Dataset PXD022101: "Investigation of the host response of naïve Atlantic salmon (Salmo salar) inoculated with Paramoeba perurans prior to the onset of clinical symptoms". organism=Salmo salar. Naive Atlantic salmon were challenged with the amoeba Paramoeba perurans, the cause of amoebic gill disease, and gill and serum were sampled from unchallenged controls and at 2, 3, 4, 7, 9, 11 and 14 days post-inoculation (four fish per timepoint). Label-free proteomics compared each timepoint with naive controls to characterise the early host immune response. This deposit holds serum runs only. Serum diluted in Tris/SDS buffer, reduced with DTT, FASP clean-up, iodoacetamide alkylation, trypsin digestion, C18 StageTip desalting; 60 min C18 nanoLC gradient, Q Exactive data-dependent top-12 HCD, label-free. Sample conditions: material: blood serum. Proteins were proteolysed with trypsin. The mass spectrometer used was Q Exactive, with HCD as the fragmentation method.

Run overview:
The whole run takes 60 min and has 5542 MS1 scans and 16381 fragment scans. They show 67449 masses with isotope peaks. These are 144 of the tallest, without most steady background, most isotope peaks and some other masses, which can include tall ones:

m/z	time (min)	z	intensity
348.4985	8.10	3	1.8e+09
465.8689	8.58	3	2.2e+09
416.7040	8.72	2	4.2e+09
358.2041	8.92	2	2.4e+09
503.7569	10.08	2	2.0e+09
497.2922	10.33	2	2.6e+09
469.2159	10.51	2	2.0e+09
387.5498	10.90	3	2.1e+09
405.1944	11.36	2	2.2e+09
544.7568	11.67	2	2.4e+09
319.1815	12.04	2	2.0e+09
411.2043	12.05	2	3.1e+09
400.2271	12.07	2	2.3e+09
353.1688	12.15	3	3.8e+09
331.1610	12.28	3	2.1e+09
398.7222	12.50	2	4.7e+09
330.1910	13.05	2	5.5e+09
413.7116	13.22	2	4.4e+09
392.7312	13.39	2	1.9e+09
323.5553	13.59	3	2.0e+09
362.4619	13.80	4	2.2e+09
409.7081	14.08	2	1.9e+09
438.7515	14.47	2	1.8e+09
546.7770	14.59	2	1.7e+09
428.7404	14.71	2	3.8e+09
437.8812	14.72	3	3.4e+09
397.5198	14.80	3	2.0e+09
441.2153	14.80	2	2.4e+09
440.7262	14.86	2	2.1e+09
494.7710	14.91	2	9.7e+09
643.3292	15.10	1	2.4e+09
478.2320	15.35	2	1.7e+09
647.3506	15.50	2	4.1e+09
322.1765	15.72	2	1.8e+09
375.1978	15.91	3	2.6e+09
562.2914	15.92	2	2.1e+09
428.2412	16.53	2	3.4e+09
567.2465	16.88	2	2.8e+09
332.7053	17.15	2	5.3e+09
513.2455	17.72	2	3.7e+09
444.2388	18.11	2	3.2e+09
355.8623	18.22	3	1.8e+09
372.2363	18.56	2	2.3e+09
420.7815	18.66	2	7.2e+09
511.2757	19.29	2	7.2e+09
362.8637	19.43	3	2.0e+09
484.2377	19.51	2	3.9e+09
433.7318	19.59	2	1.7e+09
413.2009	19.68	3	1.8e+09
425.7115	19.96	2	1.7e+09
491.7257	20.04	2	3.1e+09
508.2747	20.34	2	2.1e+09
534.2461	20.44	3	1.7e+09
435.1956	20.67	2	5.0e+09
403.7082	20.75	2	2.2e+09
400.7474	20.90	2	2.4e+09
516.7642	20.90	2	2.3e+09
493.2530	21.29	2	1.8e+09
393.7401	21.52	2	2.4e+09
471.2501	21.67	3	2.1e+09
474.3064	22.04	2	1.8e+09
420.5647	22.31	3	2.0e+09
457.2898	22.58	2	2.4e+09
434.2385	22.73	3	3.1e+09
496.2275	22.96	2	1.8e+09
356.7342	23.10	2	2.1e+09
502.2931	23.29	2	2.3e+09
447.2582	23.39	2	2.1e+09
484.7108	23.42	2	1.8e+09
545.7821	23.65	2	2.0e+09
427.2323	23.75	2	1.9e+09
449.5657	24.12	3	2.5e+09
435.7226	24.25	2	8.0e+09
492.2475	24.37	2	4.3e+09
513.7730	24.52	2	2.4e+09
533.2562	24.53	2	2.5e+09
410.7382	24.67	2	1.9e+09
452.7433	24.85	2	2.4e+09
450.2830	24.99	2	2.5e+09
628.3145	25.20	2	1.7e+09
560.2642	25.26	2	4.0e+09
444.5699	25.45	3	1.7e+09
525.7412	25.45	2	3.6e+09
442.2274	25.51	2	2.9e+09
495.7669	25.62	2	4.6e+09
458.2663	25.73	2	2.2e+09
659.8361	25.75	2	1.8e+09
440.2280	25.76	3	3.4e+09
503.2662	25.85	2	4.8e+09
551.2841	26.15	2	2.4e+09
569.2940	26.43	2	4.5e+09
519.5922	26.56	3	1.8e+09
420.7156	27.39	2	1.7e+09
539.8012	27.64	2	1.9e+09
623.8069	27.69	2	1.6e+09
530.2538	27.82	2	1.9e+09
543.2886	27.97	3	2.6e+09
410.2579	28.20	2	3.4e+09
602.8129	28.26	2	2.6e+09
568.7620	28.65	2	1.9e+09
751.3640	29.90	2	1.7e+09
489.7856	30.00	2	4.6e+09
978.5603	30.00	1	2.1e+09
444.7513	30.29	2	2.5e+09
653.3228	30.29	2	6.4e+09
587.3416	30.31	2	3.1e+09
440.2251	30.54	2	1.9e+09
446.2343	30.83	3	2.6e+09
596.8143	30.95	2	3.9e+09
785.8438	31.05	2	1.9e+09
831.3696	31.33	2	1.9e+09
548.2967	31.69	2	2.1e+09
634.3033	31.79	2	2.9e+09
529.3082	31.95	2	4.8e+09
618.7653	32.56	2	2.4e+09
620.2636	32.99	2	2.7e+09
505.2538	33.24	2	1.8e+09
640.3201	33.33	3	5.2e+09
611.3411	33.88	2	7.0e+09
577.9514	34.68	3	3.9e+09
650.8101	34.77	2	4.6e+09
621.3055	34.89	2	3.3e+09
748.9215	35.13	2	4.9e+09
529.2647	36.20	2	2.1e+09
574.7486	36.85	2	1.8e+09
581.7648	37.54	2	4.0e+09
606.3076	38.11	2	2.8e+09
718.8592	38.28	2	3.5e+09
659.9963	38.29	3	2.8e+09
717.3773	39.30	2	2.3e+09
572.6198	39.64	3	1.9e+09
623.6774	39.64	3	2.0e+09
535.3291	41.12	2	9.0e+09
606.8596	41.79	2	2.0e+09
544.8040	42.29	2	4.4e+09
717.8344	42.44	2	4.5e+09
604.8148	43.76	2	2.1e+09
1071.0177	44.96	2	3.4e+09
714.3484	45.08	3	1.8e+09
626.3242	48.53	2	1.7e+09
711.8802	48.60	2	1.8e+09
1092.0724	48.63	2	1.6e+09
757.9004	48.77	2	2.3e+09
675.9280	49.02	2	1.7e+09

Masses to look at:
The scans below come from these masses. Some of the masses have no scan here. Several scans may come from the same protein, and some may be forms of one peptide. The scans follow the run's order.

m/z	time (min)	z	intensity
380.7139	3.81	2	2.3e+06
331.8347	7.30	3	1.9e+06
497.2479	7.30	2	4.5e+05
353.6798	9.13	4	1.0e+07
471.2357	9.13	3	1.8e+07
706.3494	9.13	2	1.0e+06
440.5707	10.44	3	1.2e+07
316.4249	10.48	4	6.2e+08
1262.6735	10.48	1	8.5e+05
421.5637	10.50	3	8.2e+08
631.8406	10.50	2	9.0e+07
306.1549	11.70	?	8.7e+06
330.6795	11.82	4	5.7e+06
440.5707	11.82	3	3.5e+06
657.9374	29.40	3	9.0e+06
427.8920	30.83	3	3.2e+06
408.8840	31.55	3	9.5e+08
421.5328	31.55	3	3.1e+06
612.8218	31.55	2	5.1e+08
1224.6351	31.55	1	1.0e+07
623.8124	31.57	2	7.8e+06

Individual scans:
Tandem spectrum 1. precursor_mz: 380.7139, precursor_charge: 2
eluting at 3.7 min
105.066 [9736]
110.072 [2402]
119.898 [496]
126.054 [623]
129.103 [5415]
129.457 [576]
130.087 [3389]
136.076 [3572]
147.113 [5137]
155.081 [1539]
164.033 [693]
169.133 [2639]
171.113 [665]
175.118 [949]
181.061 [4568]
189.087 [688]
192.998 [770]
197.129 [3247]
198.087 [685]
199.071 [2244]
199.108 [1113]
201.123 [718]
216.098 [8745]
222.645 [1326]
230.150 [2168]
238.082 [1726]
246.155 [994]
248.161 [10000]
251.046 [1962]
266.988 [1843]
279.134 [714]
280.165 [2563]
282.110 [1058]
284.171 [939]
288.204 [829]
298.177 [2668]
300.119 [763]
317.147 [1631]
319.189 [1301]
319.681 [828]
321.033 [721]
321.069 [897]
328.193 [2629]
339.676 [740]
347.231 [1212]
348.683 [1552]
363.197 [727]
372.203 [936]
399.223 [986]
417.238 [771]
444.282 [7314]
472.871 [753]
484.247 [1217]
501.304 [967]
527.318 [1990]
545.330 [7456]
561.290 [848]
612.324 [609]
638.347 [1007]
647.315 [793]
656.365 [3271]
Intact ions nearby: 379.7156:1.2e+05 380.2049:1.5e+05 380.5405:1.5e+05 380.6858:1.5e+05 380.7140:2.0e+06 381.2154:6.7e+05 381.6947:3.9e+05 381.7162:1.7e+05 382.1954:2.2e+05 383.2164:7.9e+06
Putative IDs:
#1 QSTPVTK (0.85)
#2 SQTPVTK (0.05)
From: Kelch repeat and BTB domain-containing protein 11 (kbtbd11, A0A1S3MTD2)
Peaks accounted for (first sequence):
ion	m/z
y1	147.113
y2	248.161
y3	347.231
y4	444.282
y4^2	222.645
y5	545.330
b2	216.098
b3	317.147
y1-H2O	129.103
y1-NH3	130.087
y2-H2O	230.150
y5-H2O	527.318
b2-H2O	198.087
b2-NH3	199.071
b3-NH3	300.119
precursor-NH3^2	372.203
int(PV-CO)	169.133
int(TP-CO)	171.113
int(ST)	189.087
int(PV)	197.129
int(TP)	199.108
int(VT)	201.123
int(TPV-H2O)	280.165
int(TPV)	298.177
int(TPVT)	399.223

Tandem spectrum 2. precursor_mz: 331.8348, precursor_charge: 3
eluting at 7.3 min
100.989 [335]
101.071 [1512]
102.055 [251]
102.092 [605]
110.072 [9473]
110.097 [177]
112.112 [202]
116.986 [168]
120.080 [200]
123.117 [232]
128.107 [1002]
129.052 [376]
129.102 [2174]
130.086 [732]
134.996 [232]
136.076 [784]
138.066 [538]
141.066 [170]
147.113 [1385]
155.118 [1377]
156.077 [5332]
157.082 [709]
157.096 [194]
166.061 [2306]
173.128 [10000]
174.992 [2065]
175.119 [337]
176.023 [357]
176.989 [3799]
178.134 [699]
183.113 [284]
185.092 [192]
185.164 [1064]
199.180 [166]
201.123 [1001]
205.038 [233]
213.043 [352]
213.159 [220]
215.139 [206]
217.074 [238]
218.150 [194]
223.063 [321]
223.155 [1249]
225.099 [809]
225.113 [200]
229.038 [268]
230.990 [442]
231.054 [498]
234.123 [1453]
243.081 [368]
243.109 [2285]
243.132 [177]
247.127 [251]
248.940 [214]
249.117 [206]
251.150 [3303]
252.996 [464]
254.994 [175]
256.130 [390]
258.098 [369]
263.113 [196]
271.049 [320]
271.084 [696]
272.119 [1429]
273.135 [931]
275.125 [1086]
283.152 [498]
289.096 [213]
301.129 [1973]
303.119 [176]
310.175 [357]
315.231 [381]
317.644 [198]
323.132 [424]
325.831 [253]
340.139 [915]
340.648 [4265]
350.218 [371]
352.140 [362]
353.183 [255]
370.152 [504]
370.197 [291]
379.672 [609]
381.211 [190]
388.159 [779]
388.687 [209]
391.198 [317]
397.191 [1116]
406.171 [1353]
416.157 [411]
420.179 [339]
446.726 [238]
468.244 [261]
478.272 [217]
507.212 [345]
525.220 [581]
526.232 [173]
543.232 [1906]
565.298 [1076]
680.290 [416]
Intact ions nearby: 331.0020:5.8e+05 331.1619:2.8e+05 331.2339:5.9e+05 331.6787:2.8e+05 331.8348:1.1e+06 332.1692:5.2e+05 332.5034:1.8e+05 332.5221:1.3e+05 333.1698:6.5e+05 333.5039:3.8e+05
Putative IDs:
#1 TVLHHYSH (0.99)
From: C type lectin receptor B isoform X1 (LOC100136447, A0ABM3ERE1)
Peaks accounted for:
ion	m/z
y1	156.077
y2	243.109
y3	406.171
y4	543.232
y4^2	272.119
y5	680.290
y5^2	340.648
y6^2	397.191
y7^2	446.726
b2	201.123
y1-H2O	138.066
y2-H2O	225.099
y3-H2O	388.159
y4-H2O	525.220
y4-H2O^2	263.113
b2-H2O	183.113
a2	173.128
precursor-H2O^3	325.831
int(VL-CO)	185.164
int(VL)	213.159
int(LH-CO)	223.155
int(LH)	251.150
int(HY-CO)	273.135
int(HH)	275.125
int(HY)	301.129
int(VLH)	350.218
immonium H	110.072
immonium Y	136.076
y1 isotope	157.082

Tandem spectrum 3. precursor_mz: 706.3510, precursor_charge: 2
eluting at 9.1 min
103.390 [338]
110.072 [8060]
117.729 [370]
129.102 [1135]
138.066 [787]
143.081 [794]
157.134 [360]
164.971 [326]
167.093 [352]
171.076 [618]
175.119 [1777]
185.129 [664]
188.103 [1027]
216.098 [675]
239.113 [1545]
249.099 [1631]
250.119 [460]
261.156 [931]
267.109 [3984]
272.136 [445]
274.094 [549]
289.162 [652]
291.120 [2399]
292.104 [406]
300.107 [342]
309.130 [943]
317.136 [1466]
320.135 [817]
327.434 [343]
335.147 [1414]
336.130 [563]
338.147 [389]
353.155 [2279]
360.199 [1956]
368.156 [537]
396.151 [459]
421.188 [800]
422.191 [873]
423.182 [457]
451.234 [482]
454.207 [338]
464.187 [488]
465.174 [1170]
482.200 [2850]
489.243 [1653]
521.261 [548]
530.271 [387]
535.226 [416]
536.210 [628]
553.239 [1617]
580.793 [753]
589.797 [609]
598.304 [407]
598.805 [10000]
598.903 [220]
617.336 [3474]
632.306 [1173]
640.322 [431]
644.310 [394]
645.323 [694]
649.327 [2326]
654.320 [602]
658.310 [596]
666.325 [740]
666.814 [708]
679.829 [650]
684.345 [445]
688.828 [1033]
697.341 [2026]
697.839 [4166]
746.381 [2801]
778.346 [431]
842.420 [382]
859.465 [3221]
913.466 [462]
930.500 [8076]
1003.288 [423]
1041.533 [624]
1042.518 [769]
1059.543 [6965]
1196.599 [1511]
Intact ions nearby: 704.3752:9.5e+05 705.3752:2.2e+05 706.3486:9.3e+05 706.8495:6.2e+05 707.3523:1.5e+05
Putative IDs:
#1 NTHEALEKEANR (0.99)
From: C type lectin receptor B isoform X1 (LOC100136447, A0ABM3ERE1)
Peaks accounted for:
ion	m/z
y1	175.119
y2	289.162
y3	360.199
y4	489.243
y5	617.336
y6	746.381
y7	859.465
y8	930.500
y9	1059.543
y9^2	530.271
y10	1196.599
y10^2	598.805
y11^2	649.327
b2	216.098
b3	353.155
b4	482.200
b5	553.239
b6	666.325
y2-NH3	272.136
y8-NH3	913.466
y9-H2O	1041.533
y9-NH3	1042.518
y10-H2O^2	589.797
y11-H2O^2	640.322
b3-H2O	335.147
b3-NH3	336.130
b4-H2O	464.187
b4-NH3	465.174
b5-H2O	535.226
b5-NH3	536.210
b7-NH3	778.346
a2	188.103
a4	454.207
precursor-H2O^2	697.341
precursor-NH3^2	697.839
int(AL-CO)	157.134
int(AL)	185.129
int(TH)	239.113
int(HE-H2O)	249.099
int(HE)	267.109
int(HEA-H2O)	320.135
int(HEA)	338.147
int(THE)	368.156
immonium H	110.072

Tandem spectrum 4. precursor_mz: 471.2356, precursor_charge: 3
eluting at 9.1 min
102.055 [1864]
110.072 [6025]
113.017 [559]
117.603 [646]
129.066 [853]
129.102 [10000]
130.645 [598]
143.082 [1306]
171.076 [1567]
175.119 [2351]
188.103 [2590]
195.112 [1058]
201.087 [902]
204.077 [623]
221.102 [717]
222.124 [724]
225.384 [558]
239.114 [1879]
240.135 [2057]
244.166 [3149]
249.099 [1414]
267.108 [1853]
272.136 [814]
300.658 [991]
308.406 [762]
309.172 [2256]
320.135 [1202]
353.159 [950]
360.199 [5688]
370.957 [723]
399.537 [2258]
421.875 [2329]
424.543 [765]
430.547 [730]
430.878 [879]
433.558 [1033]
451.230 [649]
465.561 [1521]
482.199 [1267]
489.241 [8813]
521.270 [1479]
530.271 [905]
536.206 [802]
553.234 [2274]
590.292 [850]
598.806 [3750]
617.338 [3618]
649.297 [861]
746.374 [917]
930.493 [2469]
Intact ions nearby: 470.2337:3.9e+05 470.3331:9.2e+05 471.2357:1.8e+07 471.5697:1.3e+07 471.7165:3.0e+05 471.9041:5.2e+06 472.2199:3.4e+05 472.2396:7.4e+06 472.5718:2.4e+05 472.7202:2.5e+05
Same neutral mass as scan 3, at another charge and at about the same time. Shared peaks include scan 3's y1, y3, y4, y5, y6, y8, y9^2 and y10^2.
Putative IDs:
#1 NTHEALEKEANR (0.99)
From: C type lectin receptor B isoform X1 (LOC100136447, A0ABM3ERE1)
Peaks accounted for:
ion	m/z
y1	175.119
y3	360.199
y4	489.241
y5	617.338
y5^2	309.172
y6	746.374
y8	930.493
y9^2	530.271
y10^2	598.806
y10^3	399.537
b3	353.159
b4	482.199
b5	553.234
y2-NH3	272.136
y5-NH3^2	300.658
y9-H2O^2	521.270
y10-NH3^2	590.292
b5-NH3	536.206
b6-NH3	649.297
a2	188.103
precursor-NH3^3	465.561
int(EA)	201.087
int(TH-H2O)	221.102
int(TH)	239.114
int(HE-H2O)	249.099
int(HE)	267.108
int(HEAL)	451.230
immonium E	102.055
immonium H	110.072

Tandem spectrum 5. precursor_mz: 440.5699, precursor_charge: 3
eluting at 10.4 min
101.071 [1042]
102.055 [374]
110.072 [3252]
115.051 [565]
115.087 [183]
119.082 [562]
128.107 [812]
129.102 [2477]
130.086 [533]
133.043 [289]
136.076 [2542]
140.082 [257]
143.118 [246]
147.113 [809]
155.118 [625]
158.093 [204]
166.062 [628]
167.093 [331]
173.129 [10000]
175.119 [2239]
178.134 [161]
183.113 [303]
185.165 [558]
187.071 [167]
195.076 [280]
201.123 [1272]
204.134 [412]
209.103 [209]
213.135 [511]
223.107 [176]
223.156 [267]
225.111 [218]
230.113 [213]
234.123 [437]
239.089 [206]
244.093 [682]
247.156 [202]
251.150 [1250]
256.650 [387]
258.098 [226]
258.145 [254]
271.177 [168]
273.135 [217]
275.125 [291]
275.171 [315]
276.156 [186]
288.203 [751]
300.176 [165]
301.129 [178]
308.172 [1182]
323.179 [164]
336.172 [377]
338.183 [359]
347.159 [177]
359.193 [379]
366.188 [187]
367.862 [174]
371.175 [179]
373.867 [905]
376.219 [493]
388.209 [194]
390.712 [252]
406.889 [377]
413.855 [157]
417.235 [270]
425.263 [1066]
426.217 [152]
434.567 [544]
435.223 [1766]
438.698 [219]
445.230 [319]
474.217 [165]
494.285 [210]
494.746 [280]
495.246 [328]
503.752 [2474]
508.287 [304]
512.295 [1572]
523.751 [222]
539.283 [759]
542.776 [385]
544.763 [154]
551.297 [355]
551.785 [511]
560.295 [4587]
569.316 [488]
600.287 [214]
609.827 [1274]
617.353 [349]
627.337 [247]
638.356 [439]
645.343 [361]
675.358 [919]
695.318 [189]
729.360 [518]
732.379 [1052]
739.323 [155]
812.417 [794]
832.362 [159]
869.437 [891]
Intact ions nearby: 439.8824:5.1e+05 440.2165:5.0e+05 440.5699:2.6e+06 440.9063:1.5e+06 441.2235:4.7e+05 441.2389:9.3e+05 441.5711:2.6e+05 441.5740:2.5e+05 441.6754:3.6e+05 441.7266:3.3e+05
Against scan 2, this peptide measures about 326.21 Da heavier. Shared peaks include that scan's b2. Moved by the same mass, divided by the ion's charge: that scan's y4 to 869.437 (y6 here), y4^2 to 435.223 (y6^2 here), y5^2 to 503.752 (y7^2 here), y6^2 to 560.295 (y8^2 here), y7^2 to 609.827 (y9^2 here).
Putative IDs:
#1 TVLHH(cam)YSHLR (0.60)
#2 TVLH(cam)HYSHLR (0.15)
From: C type lectin receptor B isoform X1 (LOC100136447, A0ABM3ERE1), if the peptide is right
Peaks accounted for (first sequence):
ion	m/z
y1	175.119
y2	288.203
y3	425.263
y3^2	213.135
y4	512.295
y4^2	256.650
y5	675.358
y5^2	338.183
y6	869.437
y6^2	435.223
y7^2	503.752
y7^3	336.172
y8^2	560.295
y8^3	373.867
y9^2	609.827
y9^3	406.889
b2	201.123
b5	645.343
b5^2	323.179
y1-NH3	158.093
y2-NH3	271.177
y4-H2O	494.285
y6-H2O^2	426.217
y7-H2O^2	494.746
y8-NH3^2	551.785
b2-H2O	183.113
b5-H2O	627.337
a2	173.129
a5	617.353
precursor-H2O^3	434.567
int(LH-CO)	223.156
int(LH)	251.150
int(LHH(cam))	445.230
immonium H	110.072
immonium Y	136.076
y7-H2O^2 isotope	495.246

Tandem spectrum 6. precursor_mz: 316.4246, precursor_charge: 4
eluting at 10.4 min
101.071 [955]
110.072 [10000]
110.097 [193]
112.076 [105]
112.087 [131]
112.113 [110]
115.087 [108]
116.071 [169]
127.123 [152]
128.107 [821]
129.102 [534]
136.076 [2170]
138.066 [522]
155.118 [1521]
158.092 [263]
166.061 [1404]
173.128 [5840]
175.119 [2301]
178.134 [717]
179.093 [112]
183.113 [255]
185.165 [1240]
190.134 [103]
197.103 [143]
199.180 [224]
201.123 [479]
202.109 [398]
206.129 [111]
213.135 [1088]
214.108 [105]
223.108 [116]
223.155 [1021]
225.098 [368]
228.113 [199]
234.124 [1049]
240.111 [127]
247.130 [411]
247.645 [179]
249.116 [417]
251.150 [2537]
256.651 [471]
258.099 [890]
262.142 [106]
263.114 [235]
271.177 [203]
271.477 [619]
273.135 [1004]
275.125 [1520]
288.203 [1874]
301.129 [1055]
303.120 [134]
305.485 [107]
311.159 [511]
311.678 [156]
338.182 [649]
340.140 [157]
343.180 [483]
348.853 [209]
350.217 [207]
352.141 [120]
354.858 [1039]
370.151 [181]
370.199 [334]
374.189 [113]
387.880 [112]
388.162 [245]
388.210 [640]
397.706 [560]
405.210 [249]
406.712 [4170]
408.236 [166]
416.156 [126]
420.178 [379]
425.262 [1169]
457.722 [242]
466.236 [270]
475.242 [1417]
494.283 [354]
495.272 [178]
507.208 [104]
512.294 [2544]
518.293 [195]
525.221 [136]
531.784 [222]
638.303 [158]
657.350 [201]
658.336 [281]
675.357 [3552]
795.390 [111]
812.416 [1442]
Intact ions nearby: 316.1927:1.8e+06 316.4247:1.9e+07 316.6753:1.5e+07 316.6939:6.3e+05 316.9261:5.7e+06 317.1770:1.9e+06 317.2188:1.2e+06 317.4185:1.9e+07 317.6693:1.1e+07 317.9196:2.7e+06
Against scan 2, the neutral mass is about 269.19 Da heavier. Recurring here: that scan's b2. Moved by the same mass, divided by the ion's charge: that scan's y1 to 425.262 (y3 here), y2 to 512.294 (y4 here), y3 to 675.357 (y5 here), y4 to 812.416 (y6 here), y4^2 to 406.712 (y6^2 here).
Putative IDs:
#1 TVLHHYSHLR (0.99)
From: C type lectin receptor B isoform X1 (LOC100136447, A0ABM3ERE1)
Peaks accounted for:
ion	m/z
y1	175.119
y2	288.203
y3	425.262
y3^2	213.135
y4	512.294
y4^2	256.651
y5	675.357
y5^2	338.182
y6	812.416
y6^2	406.712
y6^3	271.477
y7^2	475.242
y8^2	531.784
y8^3	354.858
y9^3	387.880
b2	201.123
y1-NH3	158.092
y2-NH3	271.177
y3-NH3	408.236
y4-H2O	494.283
y4-NH3	495.272
y4-H2O^2	247.645
y5-H2O	657.350
y5-NH3	658.336
y6-NH3	795.390
y6-H2O^2	397.706
y7-H2O^2	466.236
b2-H2O	183.113
a2	173.128
int(SH-CO)	197.103
int(LH-CO)	223.155
int(SH)	225.098
int(HH-CO)	247.130
int(LH)	251.150
int(HY-CO)	273.135
int(HH)	275.125
int(HY)	301.129
int(VLH)	350.217
int(HYS-H2O)	370.151
int(HYS)	388.162
int(LHH)	388.210
int(HHYS)	525.221
immonium H	110.072
immonium R-NH3	112.087
immonium Y	136.076

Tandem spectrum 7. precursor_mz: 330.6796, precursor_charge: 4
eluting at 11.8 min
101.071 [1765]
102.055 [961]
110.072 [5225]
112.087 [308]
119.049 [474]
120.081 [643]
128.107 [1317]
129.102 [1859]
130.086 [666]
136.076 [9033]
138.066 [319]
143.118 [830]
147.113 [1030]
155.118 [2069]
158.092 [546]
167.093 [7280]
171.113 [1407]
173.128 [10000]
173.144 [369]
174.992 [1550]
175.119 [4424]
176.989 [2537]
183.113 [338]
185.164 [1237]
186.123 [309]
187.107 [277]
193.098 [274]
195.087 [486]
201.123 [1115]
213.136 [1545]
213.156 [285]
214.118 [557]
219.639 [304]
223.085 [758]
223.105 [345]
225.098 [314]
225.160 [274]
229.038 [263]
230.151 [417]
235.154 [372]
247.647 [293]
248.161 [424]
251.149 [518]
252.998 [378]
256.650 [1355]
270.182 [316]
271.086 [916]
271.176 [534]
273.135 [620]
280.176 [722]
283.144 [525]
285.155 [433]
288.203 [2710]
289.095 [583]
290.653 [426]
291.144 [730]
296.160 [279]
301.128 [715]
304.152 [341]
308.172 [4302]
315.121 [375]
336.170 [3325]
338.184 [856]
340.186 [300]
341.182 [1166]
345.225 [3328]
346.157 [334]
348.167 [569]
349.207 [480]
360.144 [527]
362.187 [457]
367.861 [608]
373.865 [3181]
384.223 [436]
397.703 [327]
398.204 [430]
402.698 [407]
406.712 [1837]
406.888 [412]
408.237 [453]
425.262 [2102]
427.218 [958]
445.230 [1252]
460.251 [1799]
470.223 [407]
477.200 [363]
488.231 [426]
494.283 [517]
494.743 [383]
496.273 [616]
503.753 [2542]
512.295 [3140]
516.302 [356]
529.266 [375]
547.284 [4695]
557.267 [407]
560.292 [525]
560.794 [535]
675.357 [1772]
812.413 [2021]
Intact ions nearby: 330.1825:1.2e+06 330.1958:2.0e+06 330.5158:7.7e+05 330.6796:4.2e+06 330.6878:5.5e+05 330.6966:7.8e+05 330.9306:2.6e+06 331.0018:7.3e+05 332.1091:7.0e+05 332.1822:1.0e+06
Compared with scan 6, the neutral mass is about 57.02 Da heavier. Recurring here: that scan's y3, y3^2, y4, y4^2, y5, y5^2, y6 and y6^2. Shifted by that mass, divided by the ion's charge: that scan's y7^2 to 503.753, y8^2 to 560.292, y8^3 to 373.865, y9^3 to 406.888.
Putative IDs:
#1 TVLH(cam)HYSHLR (0.90)
From: C type lectin receptor B isoform X1 (LOC100136447, A0ABM3ERE1)
Peaks accounted for:
ion	m/z
y1	175.119
y2	288.203
y3	425.262
y3^2	213.136
y4	512.295
y4^2	256.650
y5	675.357
y5^2	338.184
y6	812.413
y6^2	406.712
y7^2	503.753
y7^3	336.170
y8^2	560.292
y8^3	373.865
y9^3	406.888
b2	201.123
y1-NH3	158.092
y2-NH3	271.176
y3-NH3	408.237
y4-H2O	494.283
y4-H2O^2	247.647
y6-H2O^2	397.703
y7-H2O^2	494.743
b2-H2O	183.113
a2	173.128
int(SH)	225.098
int(HL)	251.149
int(HY-CO)	273.135
int(LH(cam)-CO)	280.176
int(HY)	301.128
int(LH(cam))	308.172
int(LH(cam)H)	445.230
immonium H	110.072
immonium R-NH3	112.087
immonium Y	136.076
y8^2 isotope	560.794

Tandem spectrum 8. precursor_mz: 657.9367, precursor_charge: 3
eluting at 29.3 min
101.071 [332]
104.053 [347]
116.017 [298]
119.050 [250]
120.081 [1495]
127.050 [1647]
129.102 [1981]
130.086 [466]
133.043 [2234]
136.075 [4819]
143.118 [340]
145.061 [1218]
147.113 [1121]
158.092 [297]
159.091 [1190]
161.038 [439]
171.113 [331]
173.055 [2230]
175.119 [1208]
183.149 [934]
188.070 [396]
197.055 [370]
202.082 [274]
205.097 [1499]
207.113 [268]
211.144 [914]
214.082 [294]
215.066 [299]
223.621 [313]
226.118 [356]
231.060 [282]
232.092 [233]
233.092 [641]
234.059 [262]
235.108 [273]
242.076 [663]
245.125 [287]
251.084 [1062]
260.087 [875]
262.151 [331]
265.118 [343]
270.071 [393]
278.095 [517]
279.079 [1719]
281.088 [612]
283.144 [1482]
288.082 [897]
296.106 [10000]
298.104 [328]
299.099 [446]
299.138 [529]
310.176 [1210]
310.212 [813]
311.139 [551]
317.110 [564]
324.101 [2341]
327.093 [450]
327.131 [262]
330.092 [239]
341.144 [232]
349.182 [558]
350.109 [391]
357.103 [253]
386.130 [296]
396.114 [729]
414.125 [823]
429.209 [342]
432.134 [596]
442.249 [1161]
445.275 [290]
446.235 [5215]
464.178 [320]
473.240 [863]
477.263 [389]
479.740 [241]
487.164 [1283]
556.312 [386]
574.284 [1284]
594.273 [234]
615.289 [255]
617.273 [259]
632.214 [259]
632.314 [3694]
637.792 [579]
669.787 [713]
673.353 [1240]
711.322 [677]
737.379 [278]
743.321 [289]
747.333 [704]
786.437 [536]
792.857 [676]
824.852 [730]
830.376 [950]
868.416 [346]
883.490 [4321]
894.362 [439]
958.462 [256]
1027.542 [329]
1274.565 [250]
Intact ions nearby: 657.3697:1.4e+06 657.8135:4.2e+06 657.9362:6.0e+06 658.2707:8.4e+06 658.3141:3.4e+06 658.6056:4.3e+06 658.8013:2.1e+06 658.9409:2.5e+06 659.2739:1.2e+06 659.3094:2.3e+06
Putative IDs:
#1 C(cam)YYFSNDKM(ox)DWPSSR (0.99)
From: C type lectin receptor B isoform X1 (LOC100136447, A0ABM3ERE1)
Peaks accounted for:
ion	m/z
y1	175.119
y2	262.151
y3	349.182
y4	446.235
y4^2	223.621
y5	632.314
y11^2	669.787
y12^2	743.321
y13^2	824.852
b2	324.101
b3	487.164
y1-NH3	158.092
y2-NH3	245.125
y4-NH3	429.209
y5-NH3	615.289
y7-CH4SO	830.376
y10-H2O^2	617.273
y11-CH4SO^2	637.792
y12-CH4SO^2	711.322
y13-CH4SO^2	792.857
a1	133.043
a2	296.106
int(SN)	202.082
int(FS-CO)	207.113
int(FS)	235.108
int(YF-CO)	283.144
int(SND-H2O)	299.099
int(YY-CO)	299.138
int(YF)	311.139
int(SND)	317.110
int(YY)	327.131
int(FSND)	464.178
immonium M	104.053
immonium F	120.081
immonium Y	136.075
immonium W	159.091

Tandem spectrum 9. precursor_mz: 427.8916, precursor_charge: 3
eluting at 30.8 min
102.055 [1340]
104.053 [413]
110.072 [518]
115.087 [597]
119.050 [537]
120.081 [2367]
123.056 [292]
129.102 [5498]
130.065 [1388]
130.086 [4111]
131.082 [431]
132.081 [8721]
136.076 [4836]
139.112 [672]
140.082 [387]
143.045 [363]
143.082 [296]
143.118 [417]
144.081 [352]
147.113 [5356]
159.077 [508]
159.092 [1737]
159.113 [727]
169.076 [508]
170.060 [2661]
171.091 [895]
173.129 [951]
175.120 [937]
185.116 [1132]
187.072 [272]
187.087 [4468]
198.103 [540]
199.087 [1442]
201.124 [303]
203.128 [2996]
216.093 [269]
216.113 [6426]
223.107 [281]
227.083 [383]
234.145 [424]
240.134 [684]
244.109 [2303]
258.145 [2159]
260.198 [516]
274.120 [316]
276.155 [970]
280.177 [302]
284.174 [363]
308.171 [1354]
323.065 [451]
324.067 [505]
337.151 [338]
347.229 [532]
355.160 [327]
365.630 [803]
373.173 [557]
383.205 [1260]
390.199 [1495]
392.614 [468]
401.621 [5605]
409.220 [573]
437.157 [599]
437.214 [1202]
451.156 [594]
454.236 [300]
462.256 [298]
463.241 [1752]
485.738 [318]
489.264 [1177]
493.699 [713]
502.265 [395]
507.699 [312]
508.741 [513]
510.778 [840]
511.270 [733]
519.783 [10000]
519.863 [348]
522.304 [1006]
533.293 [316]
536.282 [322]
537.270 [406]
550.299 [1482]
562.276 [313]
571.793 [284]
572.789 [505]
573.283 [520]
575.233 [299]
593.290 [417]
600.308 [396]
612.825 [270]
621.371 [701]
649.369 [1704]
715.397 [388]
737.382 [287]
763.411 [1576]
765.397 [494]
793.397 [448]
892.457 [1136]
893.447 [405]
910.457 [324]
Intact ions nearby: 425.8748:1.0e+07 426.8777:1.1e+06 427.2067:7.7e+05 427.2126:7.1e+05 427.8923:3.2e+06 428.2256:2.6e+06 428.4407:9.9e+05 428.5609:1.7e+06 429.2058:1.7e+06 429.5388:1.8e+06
Putative IDs:
#1 GWLH(cam)ELVNEK (0.65)
#2 GWLHE(cam)LVNEK (0.10)
From: C type lectin receptor B isoform X1 (LOC100136447, A0ABM3ERE1), if the peptide is right
Peaks accounted for (first sequence):
ion	m/z
y1	147.113
y2	276.155
y3	390.199
y4	489.264
y7^2	463.241
y8^2	519.783
y9^2	612.825
b2	244.109
b6	793.397
b7	892.457
y1-H2O	129.102
y1-NH3	130.086
y2-H2O	258.145
y3-NH3	373.173
y3-NH3^2	187.087
y7-H2O^2	454.236
y8-H2O^2	510.778
y8-NH3^2	511.270
a2	216.113
int(LH(cam)E)	437.214
int(H(cam)ELV)	536.282
int(LH(cam)EL)	550.299
immonium E	102.055
immonium H	110.072
immonium W	159.092

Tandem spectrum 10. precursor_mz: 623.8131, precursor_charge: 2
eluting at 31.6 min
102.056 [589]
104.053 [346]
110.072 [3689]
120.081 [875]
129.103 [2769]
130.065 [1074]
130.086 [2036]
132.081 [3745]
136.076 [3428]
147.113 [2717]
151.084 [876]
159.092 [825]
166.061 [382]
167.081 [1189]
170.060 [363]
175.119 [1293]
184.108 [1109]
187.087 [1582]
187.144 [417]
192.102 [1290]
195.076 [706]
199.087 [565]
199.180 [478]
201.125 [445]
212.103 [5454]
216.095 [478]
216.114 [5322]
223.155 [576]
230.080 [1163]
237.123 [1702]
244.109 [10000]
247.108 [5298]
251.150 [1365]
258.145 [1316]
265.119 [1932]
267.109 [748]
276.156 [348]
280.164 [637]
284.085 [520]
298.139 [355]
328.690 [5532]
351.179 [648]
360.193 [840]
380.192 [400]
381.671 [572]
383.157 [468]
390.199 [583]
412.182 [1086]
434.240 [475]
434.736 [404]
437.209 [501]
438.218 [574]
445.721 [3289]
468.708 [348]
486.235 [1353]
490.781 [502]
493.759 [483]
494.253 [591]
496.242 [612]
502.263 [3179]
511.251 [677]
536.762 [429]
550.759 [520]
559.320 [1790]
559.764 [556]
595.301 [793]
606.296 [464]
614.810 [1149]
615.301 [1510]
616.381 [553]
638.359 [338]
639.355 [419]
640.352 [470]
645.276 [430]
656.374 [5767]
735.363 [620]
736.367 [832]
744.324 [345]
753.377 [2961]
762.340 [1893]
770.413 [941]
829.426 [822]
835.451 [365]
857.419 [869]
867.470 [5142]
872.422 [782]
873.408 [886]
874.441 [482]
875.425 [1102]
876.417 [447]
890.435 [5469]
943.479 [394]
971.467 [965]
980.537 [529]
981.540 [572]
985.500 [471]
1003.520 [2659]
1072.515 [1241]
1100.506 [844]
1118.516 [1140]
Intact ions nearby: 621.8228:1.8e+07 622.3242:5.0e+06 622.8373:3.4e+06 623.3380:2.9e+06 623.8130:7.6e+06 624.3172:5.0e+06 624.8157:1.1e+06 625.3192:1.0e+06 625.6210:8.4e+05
Putative IDs: unidentified

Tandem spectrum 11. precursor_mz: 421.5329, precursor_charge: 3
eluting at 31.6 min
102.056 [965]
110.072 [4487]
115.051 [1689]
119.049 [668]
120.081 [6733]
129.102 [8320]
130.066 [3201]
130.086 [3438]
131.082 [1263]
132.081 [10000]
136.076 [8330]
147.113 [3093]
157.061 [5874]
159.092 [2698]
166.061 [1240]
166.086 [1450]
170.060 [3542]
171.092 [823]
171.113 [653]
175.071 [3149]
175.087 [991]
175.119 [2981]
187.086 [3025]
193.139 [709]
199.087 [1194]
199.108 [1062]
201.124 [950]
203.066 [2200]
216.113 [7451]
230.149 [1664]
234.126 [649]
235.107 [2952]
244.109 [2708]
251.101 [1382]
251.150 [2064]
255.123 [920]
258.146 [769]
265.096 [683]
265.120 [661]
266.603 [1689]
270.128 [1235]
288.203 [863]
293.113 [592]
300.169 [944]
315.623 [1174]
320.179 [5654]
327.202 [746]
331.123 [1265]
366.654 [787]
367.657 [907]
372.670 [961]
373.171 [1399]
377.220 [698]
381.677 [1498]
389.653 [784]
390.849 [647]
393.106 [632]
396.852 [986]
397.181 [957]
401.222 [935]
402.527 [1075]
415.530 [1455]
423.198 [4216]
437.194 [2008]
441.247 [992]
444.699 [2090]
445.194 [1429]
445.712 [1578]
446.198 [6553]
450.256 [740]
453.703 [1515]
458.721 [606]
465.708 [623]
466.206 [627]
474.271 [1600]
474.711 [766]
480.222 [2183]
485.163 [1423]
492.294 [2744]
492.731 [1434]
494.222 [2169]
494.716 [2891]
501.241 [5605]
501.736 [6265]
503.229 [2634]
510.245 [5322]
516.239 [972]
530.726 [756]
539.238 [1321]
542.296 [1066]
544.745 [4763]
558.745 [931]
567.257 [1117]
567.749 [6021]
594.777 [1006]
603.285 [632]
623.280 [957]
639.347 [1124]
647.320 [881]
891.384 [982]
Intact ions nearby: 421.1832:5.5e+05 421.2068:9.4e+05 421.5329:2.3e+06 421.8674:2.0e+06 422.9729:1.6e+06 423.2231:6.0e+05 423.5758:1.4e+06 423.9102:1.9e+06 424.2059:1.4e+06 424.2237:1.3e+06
Putative IDs:
#1 GWLHELVNEK and a calcium ion in place of two protons (+37.947 Da), position not fixed by the fragments (0.90)
From: C type lectin receptor B isoform X1 (LOC100136447, A0ABM3ERE1)
Peaks accounted for:
ion	m/z
y1	147.113
y7^2	453.703
y8^2	510.245
y9^2	603.285
y9^3	402.527
b2	244.109
b5^2	331.123
b8^2	494.222
b9^2	558.745
y1-H2O	129.102
y1-NH3	130.086
y2-H2O	258.146
y2-NH3^2	130.066
y3-NH3	373.171
y3-NH3^2	187.086
y7-H2O^2	444.699
y7-NH3^2	445.194
y8-H2O^2	501.241
y8-NH3^2	501.736
y9-NH3^2	594.777
a2	216.113
precursor-H2O^3	415.530
int(LVN)	327.202
immonium E	102.056
immonium H	110.072
immonium W	159.092

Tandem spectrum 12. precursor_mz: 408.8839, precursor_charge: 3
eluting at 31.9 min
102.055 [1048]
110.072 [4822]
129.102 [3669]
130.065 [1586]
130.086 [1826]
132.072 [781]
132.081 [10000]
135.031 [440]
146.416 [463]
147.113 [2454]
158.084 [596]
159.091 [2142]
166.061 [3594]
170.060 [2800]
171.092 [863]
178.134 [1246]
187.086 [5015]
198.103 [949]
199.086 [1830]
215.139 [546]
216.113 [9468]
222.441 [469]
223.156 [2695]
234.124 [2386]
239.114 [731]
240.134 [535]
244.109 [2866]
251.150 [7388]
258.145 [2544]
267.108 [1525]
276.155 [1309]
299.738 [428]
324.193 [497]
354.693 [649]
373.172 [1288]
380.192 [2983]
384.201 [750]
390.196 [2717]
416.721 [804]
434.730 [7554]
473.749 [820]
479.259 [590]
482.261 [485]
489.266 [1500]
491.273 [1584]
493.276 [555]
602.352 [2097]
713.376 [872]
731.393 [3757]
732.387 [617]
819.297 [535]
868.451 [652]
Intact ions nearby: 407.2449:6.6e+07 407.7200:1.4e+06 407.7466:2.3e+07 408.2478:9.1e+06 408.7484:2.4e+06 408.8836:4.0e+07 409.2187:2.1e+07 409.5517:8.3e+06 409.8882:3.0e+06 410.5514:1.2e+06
Against scan 11, the neutral mass is about 37.95 Da lighter. Recurring here: that scan's b2 and y1. Moved by the same mass, divided by the ion's charge: scan 11's y7^2 to 434.730, y8^2 to 491.273.
Putative IDs:
#1 GWLHELVNEK (0.99)
From: C type lectin receptor B isoform X1 (LOC100136447, A0ABM3ERE1)
Peaks accounted for:
ion	m/z
y1	147.113
y2	276.155
y3	390.196
y4	489.266
y5	602.352
y6	731.393
y7	868.451
y7^2	434.730
y8^2	491.273
b2	244.109
y1-H2O	129.102
y1-NH3	130.086
y2-H2O	258.145
y3-NH3	373.172
y3-NH3^2	187.086
y6-H2O	713.376
y8-H2O^2	482.261
a2	216.113
int(LH-CO)	223.156
int(HE-CO)	239.114
int(LH)	251.150
int(HE)	267.108
int(LHE)	380.192
int(HELV)	479.259
int(LHEL)	493.276
immonium E	102.055
immonium H	110.072
immonium W	159.091

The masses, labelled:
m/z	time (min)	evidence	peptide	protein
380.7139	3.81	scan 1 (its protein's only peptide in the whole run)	QSTPVTK	kbtbd11 (rests on one peptide)
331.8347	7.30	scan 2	TVLHHYSH	C type lectin receptor B isoform X1 (A0ABM3ERE1)
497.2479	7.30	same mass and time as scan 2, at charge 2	TVLHHYSH	C type lectin receptor B isoform X1 (A0ABM3ERE1)
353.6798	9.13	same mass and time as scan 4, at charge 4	NTHEALEKEANR	C type lectin receptor B isoform X1 (A0ABM3ERE1)
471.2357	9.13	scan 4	NTHEALEKEANR	C type lectin receptor B isoform X1 (A0ABM3ERE1)
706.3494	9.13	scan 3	NTHEALEKEANR	C type lectin receptor B isoform X1 (A0ABM3ERE1)
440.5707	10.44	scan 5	TVLHH(cam)YSHLR (uncertain)	C type lectin receptor B isoform X1 (A0ABM3ERE1), if the peptide is right
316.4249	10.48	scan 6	TVLHHYSHLR	C type lectin receptor B isoform X1 (A0ABM3ERE1)
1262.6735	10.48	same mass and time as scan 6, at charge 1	TVLHHYSHLR	C type lectin receptor B isoform X1 (A0ABM3ERE1)
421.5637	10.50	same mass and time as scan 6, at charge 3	TVLHHYSHLR	C type lectin receptor B isoform X1 (A0ABM3ERE1)
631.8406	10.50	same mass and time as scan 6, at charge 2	TVLHHYSHLR	C type lectin receptor B isoform X1 (A0ABM3ERE1)
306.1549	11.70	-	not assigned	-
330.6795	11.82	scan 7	TVLH(cam)HYSHLR	C type lectin receptor B isoform X1 (A0ABM3ERE1)
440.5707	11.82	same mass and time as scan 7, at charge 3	TVLH(cam)HYSHLR	C type lectin receptor B isoform X1 (A0ABM3ERE1)
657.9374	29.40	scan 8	C(cam)YYFSNDKM(ox)DWPSSR	C type lectin receptor B isoform X1 (A0ABM3ERE1)
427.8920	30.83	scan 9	GWLH(cam)ELVNEK (uncertain)	C type lectin receptor B isoform X1 (A0ABM3ERE1), if the peptide is right
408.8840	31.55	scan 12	GWLHELVNEK	C type lectin receptor B isoform X1 (A0ABM3ERE1)
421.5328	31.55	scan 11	GWLHELVNEK plus a calcium ion in place of two protons (+37.947 Da), site not determined	C type lectin receptor B isoform X1 (A0ABM3ERE1)
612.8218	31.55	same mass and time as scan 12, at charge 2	GWLHELVNEK	C type lectin receptor B isoform X1 (A0ABM3ERE1)
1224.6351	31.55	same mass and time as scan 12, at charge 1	GWLHELVNEK	C type lectin receptor B isoform X1 (A0ABM3ERE1)
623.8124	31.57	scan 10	not assigned	-

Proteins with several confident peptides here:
- Scans 2, 3, 4, 6, 7, 8, 11 and 12: 5 peptides of C type lectin receptor B isoform X1 (LOC100136447, A0ABM3ERE1). These scans cover residues 84-93, 116-140 and 157-168 of its 255 residues. Scans 5 and 9 may belong here too.